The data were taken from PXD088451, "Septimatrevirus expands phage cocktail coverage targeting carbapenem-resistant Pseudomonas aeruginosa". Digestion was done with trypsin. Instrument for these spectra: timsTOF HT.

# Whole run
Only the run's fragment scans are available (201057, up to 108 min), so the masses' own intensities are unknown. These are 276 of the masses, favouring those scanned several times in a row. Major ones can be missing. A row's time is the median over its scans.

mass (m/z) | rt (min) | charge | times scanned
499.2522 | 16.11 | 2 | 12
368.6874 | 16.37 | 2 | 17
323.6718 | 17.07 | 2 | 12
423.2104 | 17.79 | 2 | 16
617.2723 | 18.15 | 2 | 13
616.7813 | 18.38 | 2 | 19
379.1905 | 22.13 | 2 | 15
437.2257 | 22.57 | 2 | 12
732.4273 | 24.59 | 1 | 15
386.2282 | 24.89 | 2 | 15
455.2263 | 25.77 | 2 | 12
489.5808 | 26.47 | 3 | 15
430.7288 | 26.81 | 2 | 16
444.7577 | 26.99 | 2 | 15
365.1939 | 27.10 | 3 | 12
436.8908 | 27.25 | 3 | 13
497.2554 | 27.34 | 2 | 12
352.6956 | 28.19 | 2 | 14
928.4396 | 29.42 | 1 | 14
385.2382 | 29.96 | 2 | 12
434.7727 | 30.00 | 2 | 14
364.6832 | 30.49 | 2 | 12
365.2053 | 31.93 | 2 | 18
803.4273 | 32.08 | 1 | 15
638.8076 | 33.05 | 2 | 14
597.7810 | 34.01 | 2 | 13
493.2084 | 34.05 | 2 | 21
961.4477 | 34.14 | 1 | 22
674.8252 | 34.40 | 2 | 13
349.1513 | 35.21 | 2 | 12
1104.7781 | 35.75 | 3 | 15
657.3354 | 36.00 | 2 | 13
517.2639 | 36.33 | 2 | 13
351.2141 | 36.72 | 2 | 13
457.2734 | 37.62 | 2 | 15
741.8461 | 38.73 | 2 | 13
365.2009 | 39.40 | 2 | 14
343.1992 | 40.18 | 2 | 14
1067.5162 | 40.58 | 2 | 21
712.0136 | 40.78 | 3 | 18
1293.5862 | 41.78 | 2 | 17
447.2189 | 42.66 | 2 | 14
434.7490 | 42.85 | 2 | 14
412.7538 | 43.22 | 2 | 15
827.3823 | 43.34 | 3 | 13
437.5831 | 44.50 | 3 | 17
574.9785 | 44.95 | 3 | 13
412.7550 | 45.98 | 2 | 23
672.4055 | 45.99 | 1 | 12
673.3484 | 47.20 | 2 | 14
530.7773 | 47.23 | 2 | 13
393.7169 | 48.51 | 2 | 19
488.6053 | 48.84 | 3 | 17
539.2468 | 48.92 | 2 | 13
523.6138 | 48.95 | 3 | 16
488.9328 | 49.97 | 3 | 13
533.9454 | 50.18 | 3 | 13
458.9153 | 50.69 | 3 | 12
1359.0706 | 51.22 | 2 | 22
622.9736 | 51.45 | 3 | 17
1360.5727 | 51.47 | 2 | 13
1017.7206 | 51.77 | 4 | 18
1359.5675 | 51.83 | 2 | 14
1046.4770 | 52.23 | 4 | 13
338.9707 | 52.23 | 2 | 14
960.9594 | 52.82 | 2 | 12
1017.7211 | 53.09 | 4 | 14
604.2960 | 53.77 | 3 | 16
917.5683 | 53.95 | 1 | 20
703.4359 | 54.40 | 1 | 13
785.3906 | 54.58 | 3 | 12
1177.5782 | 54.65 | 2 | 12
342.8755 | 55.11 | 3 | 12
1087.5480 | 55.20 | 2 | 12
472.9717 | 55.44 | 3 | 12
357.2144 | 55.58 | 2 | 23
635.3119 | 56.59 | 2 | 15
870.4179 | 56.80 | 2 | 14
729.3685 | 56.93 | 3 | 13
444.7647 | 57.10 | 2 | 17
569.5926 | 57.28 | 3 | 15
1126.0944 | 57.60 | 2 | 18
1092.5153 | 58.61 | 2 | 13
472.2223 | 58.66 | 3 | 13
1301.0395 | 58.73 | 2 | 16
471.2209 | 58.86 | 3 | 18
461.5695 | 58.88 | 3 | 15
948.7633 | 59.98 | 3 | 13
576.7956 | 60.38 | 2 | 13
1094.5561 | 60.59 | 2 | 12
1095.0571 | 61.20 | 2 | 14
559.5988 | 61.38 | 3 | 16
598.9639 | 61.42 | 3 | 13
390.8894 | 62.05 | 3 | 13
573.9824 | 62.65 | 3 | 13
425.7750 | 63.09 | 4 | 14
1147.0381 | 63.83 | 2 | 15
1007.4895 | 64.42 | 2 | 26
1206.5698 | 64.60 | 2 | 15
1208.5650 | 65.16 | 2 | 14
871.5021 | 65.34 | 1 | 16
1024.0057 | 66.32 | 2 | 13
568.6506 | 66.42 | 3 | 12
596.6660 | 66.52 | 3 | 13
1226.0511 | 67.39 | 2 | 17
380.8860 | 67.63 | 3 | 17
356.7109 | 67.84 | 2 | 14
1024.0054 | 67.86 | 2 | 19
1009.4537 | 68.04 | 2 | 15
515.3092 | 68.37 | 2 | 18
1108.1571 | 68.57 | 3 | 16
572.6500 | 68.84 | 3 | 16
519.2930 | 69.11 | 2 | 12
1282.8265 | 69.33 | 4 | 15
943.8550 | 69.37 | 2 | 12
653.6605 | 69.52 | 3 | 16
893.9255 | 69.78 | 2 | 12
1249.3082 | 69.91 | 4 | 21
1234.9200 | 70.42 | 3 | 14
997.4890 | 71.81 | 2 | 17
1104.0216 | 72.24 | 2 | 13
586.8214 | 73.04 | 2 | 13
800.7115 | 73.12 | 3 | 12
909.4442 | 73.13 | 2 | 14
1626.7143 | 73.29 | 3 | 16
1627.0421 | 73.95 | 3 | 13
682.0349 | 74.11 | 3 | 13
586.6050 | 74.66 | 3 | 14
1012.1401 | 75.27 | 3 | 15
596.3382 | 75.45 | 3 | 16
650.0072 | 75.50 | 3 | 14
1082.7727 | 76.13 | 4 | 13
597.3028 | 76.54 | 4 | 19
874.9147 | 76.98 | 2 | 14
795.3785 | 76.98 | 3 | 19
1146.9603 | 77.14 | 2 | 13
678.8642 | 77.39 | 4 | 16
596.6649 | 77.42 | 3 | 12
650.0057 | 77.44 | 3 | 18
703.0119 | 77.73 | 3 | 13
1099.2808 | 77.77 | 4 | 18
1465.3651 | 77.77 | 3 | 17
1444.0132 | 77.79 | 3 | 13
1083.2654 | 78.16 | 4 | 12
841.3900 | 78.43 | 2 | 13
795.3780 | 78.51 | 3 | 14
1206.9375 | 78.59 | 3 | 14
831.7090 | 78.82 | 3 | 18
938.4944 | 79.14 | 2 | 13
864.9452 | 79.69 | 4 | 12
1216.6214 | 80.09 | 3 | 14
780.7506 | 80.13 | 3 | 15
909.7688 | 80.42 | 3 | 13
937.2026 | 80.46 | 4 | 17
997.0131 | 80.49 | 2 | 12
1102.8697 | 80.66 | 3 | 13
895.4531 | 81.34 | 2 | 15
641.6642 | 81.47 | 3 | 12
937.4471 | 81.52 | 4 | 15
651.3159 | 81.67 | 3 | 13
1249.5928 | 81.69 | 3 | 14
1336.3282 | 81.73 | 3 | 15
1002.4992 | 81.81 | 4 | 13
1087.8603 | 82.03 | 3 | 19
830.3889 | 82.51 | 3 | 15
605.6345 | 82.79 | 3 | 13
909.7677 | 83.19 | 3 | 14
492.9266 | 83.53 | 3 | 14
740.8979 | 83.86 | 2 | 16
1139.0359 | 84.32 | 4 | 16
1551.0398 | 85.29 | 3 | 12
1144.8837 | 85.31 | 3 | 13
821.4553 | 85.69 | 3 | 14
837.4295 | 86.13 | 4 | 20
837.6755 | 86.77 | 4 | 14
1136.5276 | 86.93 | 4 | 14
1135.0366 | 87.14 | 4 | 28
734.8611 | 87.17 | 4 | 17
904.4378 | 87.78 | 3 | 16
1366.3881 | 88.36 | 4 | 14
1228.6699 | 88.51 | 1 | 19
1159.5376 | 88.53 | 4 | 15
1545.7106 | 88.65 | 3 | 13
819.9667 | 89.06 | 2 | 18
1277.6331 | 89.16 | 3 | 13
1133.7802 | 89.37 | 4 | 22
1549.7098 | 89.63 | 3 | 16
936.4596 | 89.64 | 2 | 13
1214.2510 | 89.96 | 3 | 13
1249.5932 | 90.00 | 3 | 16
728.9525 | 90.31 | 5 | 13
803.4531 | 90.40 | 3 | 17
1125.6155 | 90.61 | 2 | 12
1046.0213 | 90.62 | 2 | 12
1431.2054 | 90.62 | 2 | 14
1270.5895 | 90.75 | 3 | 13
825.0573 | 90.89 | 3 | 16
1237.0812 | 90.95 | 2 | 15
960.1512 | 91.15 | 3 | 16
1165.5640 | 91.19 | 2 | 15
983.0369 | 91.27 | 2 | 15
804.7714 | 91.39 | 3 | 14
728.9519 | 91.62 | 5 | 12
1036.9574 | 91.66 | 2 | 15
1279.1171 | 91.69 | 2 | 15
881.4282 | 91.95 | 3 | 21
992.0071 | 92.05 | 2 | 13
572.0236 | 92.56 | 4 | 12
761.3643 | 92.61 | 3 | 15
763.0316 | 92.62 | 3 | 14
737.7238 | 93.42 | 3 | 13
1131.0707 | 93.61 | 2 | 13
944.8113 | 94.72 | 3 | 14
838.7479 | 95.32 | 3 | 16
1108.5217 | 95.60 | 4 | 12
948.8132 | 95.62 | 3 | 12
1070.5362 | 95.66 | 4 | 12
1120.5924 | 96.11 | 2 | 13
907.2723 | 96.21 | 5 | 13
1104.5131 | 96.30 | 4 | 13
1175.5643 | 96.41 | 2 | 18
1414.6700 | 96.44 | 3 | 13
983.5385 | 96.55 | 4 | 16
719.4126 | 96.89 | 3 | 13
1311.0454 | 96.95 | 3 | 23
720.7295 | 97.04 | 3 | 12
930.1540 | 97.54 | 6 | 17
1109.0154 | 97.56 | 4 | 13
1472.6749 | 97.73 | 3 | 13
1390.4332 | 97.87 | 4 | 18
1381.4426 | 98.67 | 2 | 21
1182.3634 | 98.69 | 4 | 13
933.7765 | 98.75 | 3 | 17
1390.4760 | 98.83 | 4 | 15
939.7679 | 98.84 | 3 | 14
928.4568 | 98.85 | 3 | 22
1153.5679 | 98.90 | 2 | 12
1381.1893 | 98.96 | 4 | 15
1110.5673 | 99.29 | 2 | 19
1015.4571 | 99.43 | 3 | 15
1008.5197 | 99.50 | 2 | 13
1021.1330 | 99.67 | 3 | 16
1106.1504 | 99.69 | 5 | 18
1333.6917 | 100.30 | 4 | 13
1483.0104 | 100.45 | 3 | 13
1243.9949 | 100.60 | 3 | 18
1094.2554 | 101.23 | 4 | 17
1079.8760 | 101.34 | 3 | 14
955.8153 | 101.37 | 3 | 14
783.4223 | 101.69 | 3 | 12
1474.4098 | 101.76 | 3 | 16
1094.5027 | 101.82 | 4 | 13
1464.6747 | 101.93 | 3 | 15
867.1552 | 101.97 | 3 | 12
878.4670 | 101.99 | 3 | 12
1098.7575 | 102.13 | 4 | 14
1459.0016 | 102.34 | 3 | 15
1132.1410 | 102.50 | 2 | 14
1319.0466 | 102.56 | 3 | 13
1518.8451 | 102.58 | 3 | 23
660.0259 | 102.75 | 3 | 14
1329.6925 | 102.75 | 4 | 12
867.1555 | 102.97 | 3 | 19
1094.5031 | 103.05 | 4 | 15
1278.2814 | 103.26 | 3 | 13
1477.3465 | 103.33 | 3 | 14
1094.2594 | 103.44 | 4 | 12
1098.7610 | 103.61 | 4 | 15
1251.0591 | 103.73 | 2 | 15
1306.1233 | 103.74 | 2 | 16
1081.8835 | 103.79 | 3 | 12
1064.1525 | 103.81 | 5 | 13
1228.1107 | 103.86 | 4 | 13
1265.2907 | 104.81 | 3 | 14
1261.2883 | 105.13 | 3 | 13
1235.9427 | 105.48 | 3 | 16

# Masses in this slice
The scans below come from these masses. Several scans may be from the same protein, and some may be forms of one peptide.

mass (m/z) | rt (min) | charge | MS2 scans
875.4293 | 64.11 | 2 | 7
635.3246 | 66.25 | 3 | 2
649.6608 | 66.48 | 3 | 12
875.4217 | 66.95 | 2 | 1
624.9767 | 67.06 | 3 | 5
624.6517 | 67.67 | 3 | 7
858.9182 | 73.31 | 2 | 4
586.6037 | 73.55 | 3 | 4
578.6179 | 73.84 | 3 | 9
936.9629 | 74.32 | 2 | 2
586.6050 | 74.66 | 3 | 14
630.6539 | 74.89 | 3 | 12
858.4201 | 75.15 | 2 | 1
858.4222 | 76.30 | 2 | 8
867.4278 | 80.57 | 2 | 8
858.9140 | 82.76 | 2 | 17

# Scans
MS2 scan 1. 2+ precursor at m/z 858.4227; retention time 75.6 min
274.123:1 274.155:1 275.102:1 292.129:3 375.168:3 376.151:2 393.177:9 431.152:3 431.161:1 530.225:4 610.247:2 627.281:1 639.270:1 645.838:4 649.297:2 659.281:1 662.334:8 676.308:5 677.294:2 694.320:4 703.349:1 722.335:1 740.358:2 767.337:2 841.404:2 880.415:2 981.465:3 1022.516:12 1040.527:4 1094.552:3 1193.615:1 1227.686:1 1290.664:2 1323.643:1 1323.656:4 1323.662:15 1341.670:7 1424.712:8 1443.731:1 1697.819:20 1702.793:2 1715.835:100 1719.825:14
Sequence: QYTPGFPGDLIED(-18.01)GPK (confidence 15%); else QYTPGFPGD(-18.01)LIEDGPK (confidence 15%); else QYTPGFPGDLIE(-18.01)DGPK (confidence 10%); else other (confidence 60%)
The doubt is over which residue is modified.
Protein: Virion protein (A0A6M4B7P5, Pseudomonas phage Epa15), if the peptide is right
Identified fragments, taking the likeliest candidate: 275.10: b_2-NH3, 292.13: b_2, 375.17: b_3-H2O, 376.15: b_3-NH3, 393.18: b_3, 530.23: b_5-NH3, 662.33: y_13++, 676.31: b_6-H2O, 677.29: b_6-NH3, 694.32: b_6, 1022.52: y_10, 1323.66: y_13, 1424.71: y_14, 1715.84: parent

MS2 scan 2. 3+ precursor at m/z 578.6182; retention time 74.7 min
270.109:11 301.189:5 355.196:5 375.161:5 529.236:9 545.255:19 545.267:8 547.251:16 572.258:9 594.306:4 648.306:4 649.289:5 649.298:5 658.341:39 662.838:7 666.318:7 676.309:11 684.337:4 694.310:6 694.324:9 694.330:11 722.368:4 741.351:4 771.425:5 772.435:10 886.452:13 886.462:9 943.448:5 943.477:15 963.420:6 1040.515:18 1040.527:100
Sequence: QYTPGFPGDLIEDGPK (confidence 99%)
Protein: Virion protein (A0A6M4B7P5, Pseudomonas phage Epa15)
Identified fragments: 270.11: int PGD, 301.19: y_3, 529.24: b_5-H2O, 545.26: y_5, 547.25: b_5, 594.31: y_11++, 658.34: y_6, 676.31: b_6-H2O, 694.32: b_6, 771.43: y_7, 886.45: y_8, 943.48: y_9, 963.42: b_9, 1040.53: y_10

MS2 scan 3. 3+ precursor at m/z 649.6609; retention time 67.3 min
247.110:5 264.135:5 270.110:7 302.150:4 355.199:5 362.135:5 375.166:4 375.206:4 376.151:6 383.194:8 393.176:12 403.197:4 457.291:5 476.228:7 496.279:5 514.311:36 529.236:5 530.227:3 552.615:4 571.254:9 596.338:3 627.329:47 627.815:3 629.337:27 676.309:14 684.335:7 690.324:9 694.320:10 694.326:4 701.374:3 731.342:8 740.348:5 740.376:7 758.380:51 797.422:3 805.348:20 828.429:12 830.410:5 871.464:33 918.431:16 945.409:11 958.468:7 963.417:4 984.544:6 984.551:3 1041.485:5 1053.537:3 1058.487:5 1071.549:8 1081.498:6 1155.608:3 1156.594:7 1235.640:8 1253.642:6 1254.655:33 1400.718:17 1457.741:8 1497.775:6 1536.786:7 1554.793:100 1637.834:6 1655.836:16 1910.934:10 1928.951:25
Against scan 2, the neutral mass is about 213.13 Da heavier. Shared peaks include scan 2's b_6 and b_9. Moved by the same mass: that scan's y_3 to 514.31 (y_4 here), y_5 to 758.38 (y_6 here), y_6 to 871.46 (y_7 here), y_7 to 984.54 (y_8 here), y_9 to 1156.59 (y_10 here).
Sequence: QYTPGFPGDLIEDGPK(+57.02)R (confidence 70%); else other (confidence 30%)
Protein: Virion protein (A0A6M4B7P5, Pseudomonas phage Epa15), if the peptide is right
Identified fragments: 264.14: a_2, 270.11: int PGD, 302.15: int PGF, 375.17: b_3-H2O, 376.15: b_3-NH3, 383.19: int PGDL, 393.18: b_3, 403.20: int TPGF, 457.29: y_3, 496.28: int PGDLI, 514.31: y_4, 529.24: b_5-H2O, 530.23: b_5-NH3, 552.62: y_15+++, 571.25: int PGFPGD, 627.33: y_11++, 629.34: y_5, 676.31: b_6-H2O, 694.32: b_6, 740.38: y_6-H2O, 758.38: y_6, 828.43: y_15++, 871.46: y_7, 945.41: b_9-H2O, 963.42: b_9, 984.54: y_8, 1058.49: b_10-H2O, 1156.59: y_10, 1235.64: y_11-H2O, 1253.64: y_11, 1400.72: y_12, 1457.74: y_13, 1536.79: y_14-H2O, 1554.79: y_14, 1637.83: y_15-H2O, 1655.84: y_15

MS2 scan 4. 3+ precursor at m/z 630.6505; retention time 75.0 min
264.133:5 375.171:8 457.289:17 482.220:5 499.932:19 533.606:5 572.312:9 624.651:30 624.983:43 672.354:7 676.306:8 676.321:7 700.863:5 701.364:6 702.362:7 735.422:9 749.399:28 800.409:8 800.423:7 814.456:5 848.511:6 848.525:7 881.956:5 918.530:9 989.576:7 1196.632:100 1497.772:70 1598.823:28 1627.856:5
Against scan 2, the neutral mass is about 156.10 Da heavier. Shifted by that mass, divided by the ion's charge: scan 2's y_3 to 457.29 (y_4 here), y_5 to 701.36 (y_6 here), y_10 to 1196.63 (y_11 here), y_11++ to 672.35 (y_12++ here).
Sequence: QYTPGFPGDLIEDGPKR (confidence 99%)
Protein: Virion protein (A0A6M4B7P5, Pseudomonas phage Epa15)
Identified fragments: 264.13: a_2, 375.17: b_3-H2O, 457.29: y_4, 499.93: y_14+++, 572.31: y_5, 624.65: parent-H2O+++, 624.98: parent-NH3+++, 672.35: y_12++, 676.31: b_6-H2O, 700.86: y_13++, 701.36: y_6, 749.40: y_14++, 1196.63: y_11, 1497.77: y_14, 1598.82: y_15

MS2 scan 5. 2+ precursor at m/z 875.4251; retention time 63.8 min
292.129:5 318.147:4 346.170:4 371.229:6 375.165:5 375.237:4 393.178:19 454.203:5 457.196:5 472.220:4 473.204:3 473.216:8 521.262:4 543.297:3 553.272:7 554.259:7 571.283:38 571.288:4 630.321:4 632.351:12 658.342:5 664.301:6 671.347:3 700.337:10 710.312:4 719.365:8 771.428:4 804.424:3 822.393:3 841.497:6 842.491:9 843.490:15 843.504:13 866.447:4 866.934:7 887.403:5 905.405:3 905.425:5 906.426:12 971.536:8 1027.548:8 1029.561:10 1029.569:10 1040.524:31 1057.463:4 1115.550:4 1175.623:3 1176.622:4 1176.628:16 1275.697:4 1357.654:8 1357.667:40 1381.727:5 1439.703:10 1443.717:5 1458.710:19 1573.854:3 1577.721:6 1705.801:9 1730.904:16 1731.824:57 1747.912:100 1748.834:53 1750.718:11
Sequence: no reliable match

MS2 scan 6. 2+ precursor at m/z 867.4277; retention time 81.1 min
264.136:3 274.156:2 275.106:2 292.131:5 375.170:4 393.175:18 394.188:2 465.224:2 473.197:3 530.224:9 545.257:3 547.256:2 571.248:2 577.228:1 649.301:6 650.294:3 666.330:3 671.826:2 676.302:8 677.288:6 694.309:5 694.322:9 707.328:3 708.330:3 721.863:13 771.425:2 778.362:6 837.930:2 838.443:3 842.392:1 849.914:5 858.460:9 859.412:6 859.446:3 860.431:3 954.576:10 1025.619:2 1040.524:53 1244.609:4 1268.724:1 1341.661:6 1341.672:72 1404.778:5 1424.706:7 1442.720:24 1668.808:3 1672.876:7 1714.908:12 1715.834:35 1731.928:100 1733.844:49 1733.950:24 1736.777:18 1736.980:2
The same neutral mass as scan 2, in a different charge state, but 6 min later. The peaks in common include that scan's b_5, b_6, y_5, y_7 and y_10.
Sequence: QYTPGFPGDLIEDGPK (confidence 90%)
Protein: Virion protein (A0A6M4B7P5, Pseudomonas phage Epa15)
Identified fragments: 264.14: a_2, 275.11: b_2-NH3, 292.13: b_2, 375.17: b_3-H2O, 393.18: b_3, 530.22: b_5-NH3, 545.26: y_5, 547.26: b_5, 571.25: int PGFPGD, 666.33: a_6, 677.29: b_6-NH3, 694.32: b_6, 721.86: y_14++, 771.43: y_7, 1040.52: y_10, 1244.61: y_12, 1341.67: y_13, 1424.71: y_14-H2O, 1442.72: y_14, 1733.84: parent

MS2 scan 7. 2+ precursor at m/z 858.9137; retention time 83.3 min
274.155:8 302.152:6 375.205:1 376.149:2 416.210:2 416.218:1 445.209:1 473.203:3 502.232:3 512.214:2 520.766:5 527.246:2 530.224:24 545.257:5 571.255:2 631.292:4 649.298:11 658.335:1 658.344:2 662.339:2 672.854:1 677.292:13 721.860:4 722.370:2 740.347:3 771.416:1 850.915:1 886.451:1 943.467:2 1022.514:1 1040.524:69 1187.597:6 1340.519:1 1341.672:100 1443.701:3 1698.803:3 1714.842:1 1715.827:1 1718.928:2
Against scan 2, this peptide measures about 17.02 Da lighter. Shared peaks include scan 2's y_5, y_6, y_7, y_8, y_9 and y_10. Moved by the same mass: that scan's b_5 to 530.22, b_6 to 677.29.
Sequence: (-17.03)-QYTPGFPGDLIEDGPK (confidence 99%)
Protein: Virion protein (A0A6M4B7P5, Pseudomonas phage Epa15)
Identified fragments: 302.15: int PGF, 376.15: b_3, 416.21: y_4, 445.21: a_4, 473.20: b_4, 502.23: a_5, 512.21: b_5-H2O, 520.77: y_10++, 527.25: y_5-H2O, 530.22: b_5, 545.26: y_5, 571.26: int PGFPGD, 649.30: a_6, 658.34: y_6, 662.34: y_13-H2O++, 677.29: b_6, 721.86: y_14++, 771.42: y_7, 886.45: y_8, 943.47: y_9, 1022.51: y_10-H2O, 1040.52: y_10, 1187.60: y_11, 1341.67: y_13

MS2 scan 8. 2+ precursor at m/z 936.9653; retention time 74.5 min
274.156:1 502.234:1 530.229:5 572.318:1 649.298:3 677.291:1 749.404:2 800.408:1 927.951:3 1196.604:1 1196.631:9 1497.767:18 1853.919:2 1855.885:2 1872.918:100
Compared with scan 4, this peptide measures about 17.01 Da lighter. The peaks in common include scan 4's y_5, y_11 and y_14.
Sequence: (-17.03)-QYTPGFPGDLIEDGPKR (confidence 90%)
Protein: Virion protein (A0A6M4B7P5, Pseudomonas phage Epa15)
Identified fragments: 502.23: a_5, 530.23: b_5, 572.32: y_5, 649.30: a_6, 677.29: b_6, 927.95: parent-H2O++, 1196.63: y_11, 1497.77: y_14, 1872.92: parent

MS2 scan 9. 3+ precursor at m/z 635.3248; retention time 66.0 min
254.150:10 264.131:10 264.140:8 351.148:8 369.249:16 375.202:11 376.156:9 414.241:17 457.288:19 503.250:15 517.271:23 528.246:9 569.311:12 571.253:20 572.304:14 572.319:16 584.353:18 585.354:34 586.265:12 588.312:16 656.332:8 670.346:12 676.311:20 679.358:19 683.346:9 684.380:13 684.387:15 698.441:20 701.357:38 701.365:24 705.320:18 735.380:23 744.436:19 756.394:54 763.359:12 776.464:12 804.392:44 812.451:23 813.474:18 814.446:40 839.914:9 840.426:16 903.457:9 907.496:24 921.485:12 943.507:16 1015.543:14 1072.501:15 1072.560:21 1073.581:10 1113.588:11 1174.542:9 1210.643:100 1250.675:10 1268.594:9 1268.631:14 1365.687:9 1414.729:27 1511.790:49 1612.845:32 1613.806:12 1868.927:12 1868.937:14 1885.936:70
Sequence: not identified

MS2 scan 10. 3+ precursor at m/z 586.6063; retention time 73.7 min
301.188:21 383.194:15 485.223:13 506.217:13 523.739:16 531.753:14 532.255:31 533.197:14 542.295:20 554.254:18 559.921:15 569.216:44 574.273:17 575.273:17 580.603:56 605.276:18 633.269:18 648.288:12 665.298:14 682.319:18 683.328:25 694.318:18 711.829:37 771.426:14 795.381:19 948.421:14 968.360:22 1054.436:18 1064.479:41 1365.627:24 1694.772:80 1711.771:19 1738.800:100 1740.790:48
Sequence: QYTPGFPGDLIEDGPK and an aluminium ion in place of three protons (+23.958 Da), position not fixed by the fragments (confidence 40%); else other (confidence 60%)
Protein: Virion protein (A0A6M4B7P5, Pseudomonas phage Epa15), if the peptide is right
Identified fragments: 301.19: y_3, 383.19: int PGDL, 523.74: y_10-H2O++, 569.22: y_5, 580.60: parent-H2O+++, 683.33: y_13++, 694.32: b_6, 795.38: y_7, 1064.48: y_10, 1365.63: y_13

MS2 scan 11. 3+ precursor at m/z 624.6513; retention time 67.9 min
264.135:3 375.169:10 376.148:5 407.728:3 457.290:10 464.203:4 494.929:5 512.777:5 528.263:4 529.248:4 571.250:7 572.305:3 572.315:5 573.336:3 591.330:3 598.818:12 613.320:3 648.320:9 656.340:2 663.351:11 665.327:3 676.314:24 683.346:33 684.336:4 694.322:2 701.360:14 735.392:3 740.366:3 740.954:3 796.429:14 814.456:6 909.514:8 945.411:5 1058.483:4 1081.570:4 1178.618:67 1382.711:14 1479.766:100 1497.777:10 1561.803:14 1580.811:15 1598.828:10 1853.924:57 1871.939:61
Sequence: none found

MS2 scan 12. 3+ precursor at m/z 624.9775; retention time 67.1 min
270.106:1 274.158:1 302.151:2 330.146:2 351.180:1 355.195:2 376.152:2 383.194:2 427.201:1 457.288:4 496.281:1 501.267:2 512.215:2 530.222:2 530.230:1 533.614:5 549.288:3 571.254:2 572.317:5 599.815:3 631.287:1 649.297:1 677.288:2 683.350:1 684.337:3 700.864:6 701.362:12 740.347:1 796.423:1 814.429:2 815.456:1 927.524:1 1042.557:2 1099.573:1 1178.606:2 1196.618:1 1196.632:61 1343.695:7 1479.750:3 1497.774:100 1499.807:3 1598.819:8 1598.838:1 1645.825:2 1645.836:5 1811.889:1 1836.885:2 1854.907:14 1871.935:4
Same neutral mass as scan 8, in a different charge state, but 7 min earlier. Recurring here: scan 8's b_5, b_6, y_5, y_11 and y_14.
Sequence: (-17.03)-QYTPGFPGDLIEDGPKR (confidence 99%)
Protein: Virion protein (A0A6M4B7P5, Pseudomonas phage Epa15)
Identified fragments: 302.15: int PGF, 351.18: y_6++, 376.15: b_3, 383.19: int PGDL, 457.29: y_4, 496.28: int PGDLI, 512.22: b_5-H2O, 530.22: b_5, 533.61: y_15+++, 571.25: int PGFPGD, 572.32: y_5, 649.30: a_6, 677.29: b_6, 683.35: y_6-H2O, 684.34: y_6-NH3, 700.86: y_13++, 701.36: y_6, 796.42: y_7-H2O, 814.43: y_7, 927.52: y_8, 1042.56: y_9, 1099.57: y_10, 1178.61: y_11-H2O, 1196.63: y_11, 1343.70: y_12, 1479.75: y_14-H2O, 1497.77: y_14, 1598.82: y_15

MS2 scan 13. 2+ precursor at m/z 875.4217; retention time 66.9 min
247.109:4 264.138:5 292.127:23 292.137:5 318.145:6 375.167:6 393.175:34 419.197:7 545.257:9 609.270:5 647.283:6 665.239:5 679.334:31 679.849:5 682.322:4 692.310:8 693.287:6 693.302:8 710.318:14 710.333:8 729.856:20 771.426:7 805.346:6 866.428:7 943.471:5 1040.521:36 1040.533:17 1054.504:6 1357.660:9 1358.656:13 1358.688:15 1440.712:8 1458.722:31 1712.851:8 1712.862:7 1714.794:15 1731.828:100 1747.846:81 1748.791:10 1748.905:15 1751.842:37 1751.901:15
Sequence: QYTP(+15.99)GFPGDLIEDGPK (confidence 40%); else other (confidence 60%)
Protein: Virion protein (A0A6M4B7P5, Pseudomonas phage Epa15), if the peptide is right
Identified fragments: 264.14: a_2, 292.13: b_2, 318.15: int P(+15.99)GF, 375.17: b_3-H2O, 393.18: b_3, 545.26: y_5, 679.33: y_13++, 682.32: a_6, 692.31: b_6-H2O, 693.29: b_6-NH3, 710.32: b_6, 729.86: y_14++, 771.43: y_7, 866.43: parent-H2O++, 943.47: y_9, 1040.52: y_10, 1357.66: y_13, 1358.66: y_13 isotope, 1440.71: y_14-H2O, 1458.72: y_14

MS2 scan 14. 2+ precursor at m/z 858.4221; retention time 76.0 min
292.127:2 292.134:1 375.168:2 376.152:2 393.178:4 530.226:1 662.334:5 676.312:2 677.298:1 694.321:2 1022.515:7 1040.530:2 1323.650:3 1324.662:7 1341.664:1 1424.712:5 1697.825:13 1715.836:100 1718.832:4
Sequence: QYTPGFPGDLIED(-18.01)GPK (confidence 15%); else QYTPGFPGD(-18.01)LIEDGPK (confidence 15%); else QYTPGFPGDLIE(-18.01)DGPK (confidence 10%); else other (confidence 60%)
The doubt is over which residue is modified.
Protein: Virion protein (A0A6M4B7P5, Pseudomonas phage Epa15), if the peptide is right
Identified fragments, taking the likeliest candidate: 292.13: b_2, 375.17: b_3-H2O, 376.15: b_3-NH3, 393.18: b_3, 530.23: b_5-NH3, 662.33: y_13++, 676.31: b_6-H2O, 677.30: b_6-NH3, 694.32: b_6, 1022.52: y_10, 1323.65: y_13, 1424.71: y_14, 1715.84: parent

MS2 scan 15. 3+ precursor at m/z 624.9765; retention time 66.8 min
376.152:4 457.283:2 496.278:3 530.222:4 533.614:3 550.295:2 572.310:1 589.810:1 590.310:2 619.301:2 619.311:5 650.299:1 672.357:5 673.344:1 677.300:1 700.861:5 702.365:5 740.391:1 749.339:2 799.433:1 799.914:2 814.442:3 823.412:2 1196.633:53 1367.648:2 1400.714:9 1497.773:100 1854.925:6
Same precursor as scan 12 and at about the same time. The peaks in common include that scan's b_6, y_4, y_5, y_7, y_11, y_13++, y_14 and y_15+++.
Sequence: (-17.03)-QYTPGFPGDLIEDGPKR (confidence 99%)
Protein: Virion protein (A0A6M4B7P5, Pseudomonas phage Epa15)
Identified fragments: 376.15: b_3, 457.28: y_4, 496.28: int PGDLI, 530.22: b_5, 533.61: y_15+++, 550.30: y_10++, 572.31: y_5, 589.81: y_11-H2O++, 590.31: y_11-NH3++, 619.30: parent-NH3+++, 672.36: y_12++, 677.30: b_6, 700.86: y_13++, 740.39: y_14-H2O++, 799.91: y_15++, 814.44: y_7, 1196.63: y_11, 1400.71: y_13, 1497.77: y_14

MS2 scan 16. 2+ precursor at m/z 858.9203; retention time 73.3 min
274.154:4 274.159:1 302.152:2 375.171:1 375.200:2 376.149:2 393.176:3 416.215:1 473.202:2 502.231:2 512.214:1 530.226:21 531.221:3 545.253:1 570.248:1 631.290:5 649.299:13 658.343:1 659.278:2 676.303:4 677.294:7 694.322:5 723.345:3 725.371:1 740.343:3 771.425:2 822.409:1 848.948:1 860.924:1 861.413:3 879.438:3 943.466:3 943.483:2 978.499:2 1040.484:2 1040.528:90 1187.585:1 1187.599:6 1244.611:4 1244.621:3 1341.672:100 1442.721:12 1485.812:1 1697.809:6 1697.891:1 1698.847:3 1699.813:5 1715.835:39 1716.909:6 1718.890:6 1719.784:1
Same precursor as scan 7, but 10 min earlier. Shared peaks include that scan's y_4, y_5, y_6, y_7, y_9, y_10, y_11 and y_13.
Sequence: (-17.03)-QYTPGFPGDLIEDGPK (confidence 90%)
Protein: Virion protein (A0A6M4B7P5, Pseudomonas phage Epa15)
Identified fragments: 302.15: int PGF, 376.15: b_3, 416.22: y_4, 473.20: b_4, 502.23: a_5, 512.21: b_5-H2O, 530.23: b_5, 545.25: y_5, 649.30: a_6, 658.34: y_6, 659.28: b_6-H2O, 677.29: b_6, 771.43: y_7, 943.47: y_9, 1040.53: y_10, 1187.60: y_11, 1244.61: y_12, 1341.67: y_13, 1442.72: y_14

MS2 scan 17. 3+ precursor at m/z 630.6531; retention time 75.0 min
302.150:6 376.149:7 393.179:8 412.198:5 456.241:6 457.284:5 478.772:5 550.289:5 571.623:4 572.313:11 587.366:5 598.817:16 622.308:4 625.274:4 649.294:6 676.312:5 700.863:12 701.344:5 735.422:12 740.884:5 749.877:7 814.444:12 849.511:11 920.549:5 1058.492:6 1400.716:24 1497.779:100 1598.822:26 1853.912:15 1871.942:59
Same precursor as scan 4 and at about the same time. Recurring here: scan 4's y_4, y_5, y_13++, y_14 and y_15.
Sequence: QYTPGFPGDLIEDGPKR (confidence 99%)
Protein: Virion protein (A0A6M4B7P5, Pseudomonas phage Epa15)
Identified fragments: 302.15: int PGF, 376.15: b_3-NH3, 393.18: b_3, 457.28: y_4, 550.29: y_10++, 572.31: y_5, 598.82: y_11++, 676.31: b_6-H2O, 700.86: y_13++, 740.88: y_14-NH3++, 814.44: y_7, 1058.49: b_10-H2O, 1400.72: y_13, 1497.78: y_14, 1598.82: y_15

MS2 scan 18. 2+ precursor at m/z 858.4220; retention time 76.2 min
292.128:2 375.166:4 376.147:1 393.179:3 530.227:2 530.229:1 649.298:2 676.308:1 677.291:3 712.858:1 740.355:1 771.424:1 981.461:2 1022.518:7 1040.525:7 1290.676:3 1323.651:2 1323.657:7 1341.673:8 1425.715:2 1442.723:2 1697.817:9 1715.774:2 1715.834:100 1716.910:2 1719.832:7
Sequence: QYTPGFPGD(-18.01)LIEDGPK (confidence 35%); else other (confidence 65%)
Protein: Virion protein (A0A6M4B7P5, Pseudomonas phage Epa15), if the peptide is right
Identified fragments: 292.13: b_2, 375.17: b_3-H2O, 376.15: b_3-NH3, 393.18: b_3, 530.23: b_5-NH3, 676.31: b_6-H2O, 677.29: b_6-NH3, 712.86: y_14++, 771.42: y_7, 1022.52: y_10, 1323.66: y_13, 1715.83: parent

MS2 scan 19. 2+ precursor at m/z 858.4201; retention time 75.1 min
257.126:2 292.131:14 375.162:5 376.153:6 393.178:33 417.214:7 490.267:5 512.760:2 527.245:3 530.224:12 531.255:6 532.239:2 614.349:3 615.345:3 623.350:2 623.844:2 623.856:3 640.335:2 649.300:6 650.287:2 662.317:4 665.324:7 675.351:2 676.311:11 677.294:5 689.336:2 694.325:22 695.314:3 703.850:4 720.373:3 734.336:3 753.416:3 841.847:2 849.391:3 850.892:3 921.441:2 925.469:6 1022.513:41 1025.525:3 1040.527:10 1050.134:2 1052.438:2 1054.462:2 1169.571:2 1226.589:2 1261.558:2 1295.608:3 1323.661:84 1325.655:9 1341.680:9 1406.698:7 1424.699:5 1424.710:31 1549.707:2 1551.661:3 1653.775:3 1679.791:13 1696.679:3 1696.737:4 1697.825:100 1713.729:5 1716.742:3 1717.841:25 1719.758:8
Against scan 2, this peptide measures about 18.01 Da lighter. Shared peaks include that scan's b_6. Moved by the same mass: that scan's y_5 to 527.25, y_6 to 640.34, y_7 to 753.42, y_9 to 925.47, y_10 to 1022.51.
Sequence: QYTPGFPGDLIED(-18.01)GPK (confidence 55%); else QYTPGFPGDLIE(-18.01)DGPK (confidence 30%); else other (confidence 15%)
The doubt is over which residue is modified.
Protein: Virion protein (A0A6M4B7P5, Pseudomonas phage Epa15)
Identified fragments, taking the likeliest candidate: 292.13: b_2, 375.16: b_3-H2O, 376.15: b_3-NH3, 393.18: b_3, 527.25: y_5, 530.22: b_5-NH3, 640.34: y_6, 676.31: b_6-H2O, 677.29: b_6-NH3, 694.33: b_6, 703.85: y_14-H2O++, 753.42: y_7, 925.47: y_9, 1022.51: y_10, 1169.57: y_11, 1226.59: y_12, 1323.66: y_13, 1406.70: y_14-H2O, 1424.71: y_14

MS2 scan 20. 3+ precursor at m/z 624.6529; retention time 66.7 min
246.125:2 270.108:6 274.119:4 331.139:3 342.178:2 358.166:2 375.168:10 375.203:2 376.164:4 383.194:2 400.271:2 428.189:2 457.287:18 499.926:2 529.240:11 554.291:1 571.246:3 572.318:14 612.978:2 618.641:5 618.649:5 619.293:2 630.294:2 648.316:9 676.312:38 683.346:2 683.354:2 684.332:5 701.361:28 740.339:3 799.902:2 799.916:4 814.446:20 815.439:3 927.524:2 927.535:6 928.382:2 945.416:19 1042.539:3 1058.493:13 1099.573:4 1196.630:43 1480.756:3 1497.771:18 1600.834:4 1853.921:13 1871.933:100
Sequence: QYT(-18.01)PGFPGDLIEDGPKR (confidence 50%); else other (confidence 50%)
Protein: Virion protein (A0A6M4B7P5, Pseudomonas phage Epa15), if the peptide is right
Identified fragments: 270.11: int PGD, 274.12: b_2-H2O, 342.18: y_6-H2O++, 375.17: b_3, 383.19: int PGDL, 400.27: y_3, 457.29: y_4, 499.93: y_14+++, 529.24: b_5, 572.32: y_5, 618.64: parent-H2O+++, 648.32: a_6, 676.31: b_6, 683.35: y_6-H2O, 684.33: y_6-NH3, 701.36: y_6, 814.45: y_7, 927.52: y_8, 928.38: b_9-NH3, 945.42: b_9, 1042.54: y_9, 1058.49: b_10, 1099.57: y_10, 1196.63: y_11, 1480.76: y_14-NH3, 1497.77: y_14, 1871.93: parent

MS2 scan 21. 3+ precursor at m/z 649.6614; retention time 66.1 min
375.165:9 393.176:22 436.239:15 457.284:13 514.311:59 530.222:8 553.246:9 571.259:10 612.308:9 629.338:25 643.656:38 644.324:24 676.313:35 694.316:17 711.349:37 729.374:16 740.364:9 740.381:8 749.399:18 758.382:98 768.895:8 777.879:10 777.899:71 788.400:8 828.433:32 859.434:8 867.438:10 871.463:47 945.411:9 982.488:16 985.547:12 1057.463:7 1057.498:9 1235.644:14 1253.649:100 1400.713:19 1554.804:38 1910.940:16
Compared with scan 17, the neutral mass is about 57.02 Da heavier. Shared peaks include that scan's b_3. Shifted by that mass, divided by the ion's charge: scan 17's y_4 to 514.31, y_5 to 629.34, y_7 to 871.46, y_13++ to 729.37, y_14 to 1554.80.
Sequence: QYTPGFPGDLIEDGPK(+57.02)R (confidence 70%); else other (confidence 30%)
Protein: Virion protein (A0A6M4B7P5, Pseudomonas phage Epa15), if the peptide is right
Identified fragments: 375.17: b_3-H2O, 393.18: b_3, 436.24: y_7++, 457.28: y_3, 514.31: y_4, 530.22: b_5-NH3, 612.31: y_5-NH3, 629.34: y_5, 643.66: parent-H2O+++, 676.31: b_6-H2O, 694.32: b_6, 729.37: y_13++, 740.36: y_6-H2O, 758.38: y_6, 768.90: y_14-H2O++, 777.90: y_14++, 828.43: y_15++, 871.46: y_7, 945.41: b_9-H2O, 1235.64: y_11-H2O, 1253.65: y_11, 1400.71: y_12, 1554.80: y_14

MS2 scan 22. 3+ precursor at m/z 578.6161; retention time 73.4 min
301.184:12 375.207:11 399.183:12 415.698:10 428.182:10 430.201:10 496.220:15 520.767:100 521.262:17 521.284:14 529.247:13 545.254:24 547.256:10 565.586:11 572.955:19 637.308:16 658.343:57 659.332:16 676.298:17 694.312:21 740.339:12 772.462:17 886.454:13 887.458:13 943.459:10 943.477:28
Same precursor as scan 2. Recurring here: scan 2's b_5, b_6, y_3, y_5, y_6, y_8 and y_9.
Sequence: QYTPGFPGDLIEDGPK (confidence 90%)
Protein: Virion protein (A0A6M4B7P5, Pseudomonas phage Epa15)
Identified fragments: 301.18: y_3, 399.18: y_4-NH3, 520.77: y_10++, 529.25: b_5-H2O, 545.25: y_5, 547.26: b_5, 658.34: y_6, 676.30: b_6-H2O, 694.31: b_6, 886.45: y_8, 887.46: y_8 isotope, 943.48: y_9

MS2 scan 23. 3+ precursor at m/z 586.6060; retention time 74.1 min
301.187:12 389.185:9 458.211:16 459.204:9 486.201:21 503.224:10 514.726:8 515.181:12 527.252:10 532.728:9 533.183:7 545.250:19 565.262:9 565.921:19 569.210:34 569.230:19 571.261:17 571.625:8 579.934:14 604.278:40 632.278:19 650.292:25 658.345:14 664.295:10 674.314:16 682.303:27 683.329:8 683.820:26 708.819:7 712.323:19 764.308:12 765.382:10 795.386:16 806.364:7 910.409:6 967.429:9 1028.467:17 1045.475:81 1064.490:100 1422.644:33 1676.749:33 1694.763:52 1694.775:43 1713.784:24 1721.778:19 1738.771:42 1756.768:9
Relative to scan 6, the neutral mass is about 23.96 Da heavier. Moved by the same mass: that scan's y_5 to 569.21, y_7 to 795.39, y_10 to 1064.49.
Sequence: QYTPGFPGDLIEDGPK with an aluminium ion in place of three protons (+23.958 Da) (unlocalised) (confidence 90%)
Protein: Virion protein (A0A6M4B7P5, Pseudomonas phage Epa15)
Identified fragments: 301.19: y_3, 389.19: y_7-H2O++, 569.21: y_5, 664.30: y_6-H2O, 674.31: y_13-H2O++, 682.30: y_6, 683.33: y_13++, 795.39: y_7, 806.36: y_15-H2O++, 910.41: y_8, 967.43: y_9, 1064.49: y_10

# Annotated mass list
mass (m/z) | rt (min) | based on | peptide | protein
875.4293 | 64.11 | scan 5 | unlabelled | -
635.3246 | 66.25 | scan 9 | unlabelled | -
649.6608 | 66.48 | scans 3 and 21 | QYTPGFPGDLIEDGPK(+57.02)R (uncertain) | Virion protein (A0A6M4B7P5), if the peptide is right
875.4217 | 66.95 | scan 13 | QYTP(+15.99)GFPGDLIEDGPK (only a guess) | Virion protein (A0A6M4B7P5), if the peptide is right
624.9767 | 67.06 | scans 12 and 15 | (-17.03)-QYTPGFPGDLIEDGPKR | Virion protein (A0A6M4B7P5)
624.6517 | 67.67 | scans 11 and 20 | QYT(-18.01)PGFPGDLIEDGPKR (only a guess) | Virion protein (A0A6M4B7P5), if the peptide is right
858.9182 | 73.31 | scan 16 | (-17.03)-QYTPGFPGDLIEDGPK | Virion protein (A0A6M4B7P5)
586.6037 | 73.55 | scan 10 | QYTPGFPGDLIEDGPK, carrying an aluminium ion in place of three protons (+23.958 Da) at an undetermined site (only a guess) | Virion protein (A0A6M4B7P5), if the peptide is right
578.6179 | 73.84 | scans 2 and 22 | QYTPGFPGDLIEDGPK | Virion protein (A0A6M4B7P5)
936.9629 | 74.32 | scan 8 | (-17.03)-QYTPGFPGDLIEDGPKR | Virion protein (A0A6M4B7P5)
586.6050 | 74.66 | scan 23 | QYTPGFPGDLIEDGPK + an aluminium ion in place of three protons (+23.958 Da) (site open) | Virion protein (A0A6M4B7P5)
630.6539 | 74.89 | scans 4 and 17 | QYTPGFPGDLIEDGPKR | Virion protein (A0A6M4B7P5)
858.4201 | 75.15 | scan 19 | QYTPGFPGDLIED(-18.01)GPK (site uncertain) | Virion protein (A0A6M4B7P5)
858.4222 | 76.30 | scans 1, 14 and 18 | QYTPGFPGD(-18.01)LIEDGPK (only a guess) | Virion protein (A0A6M4B7P5), if the peptide is right
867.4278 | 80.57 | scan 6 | QYTPGFPGDLIEDGPK | Virion protein (A0A6M4B7P5)
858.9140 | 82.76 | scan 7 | (-17.03)-QYTPGFPGDLIEDGPK | Virion protein (A0A6M4B7P5)

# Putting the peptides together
- Scans 2, 4, 6, 7, 8, 12, 15, 16, 17, 19, 22 and 23: 2 peptides of Virion protein (A0A6M4B7P5, Pseudomonas phage Epa15). These scans cover residues 9-25 of its 211 residues. Scans 1, 3, 10, 13, 14, 18, 20 and 21 may belong here too.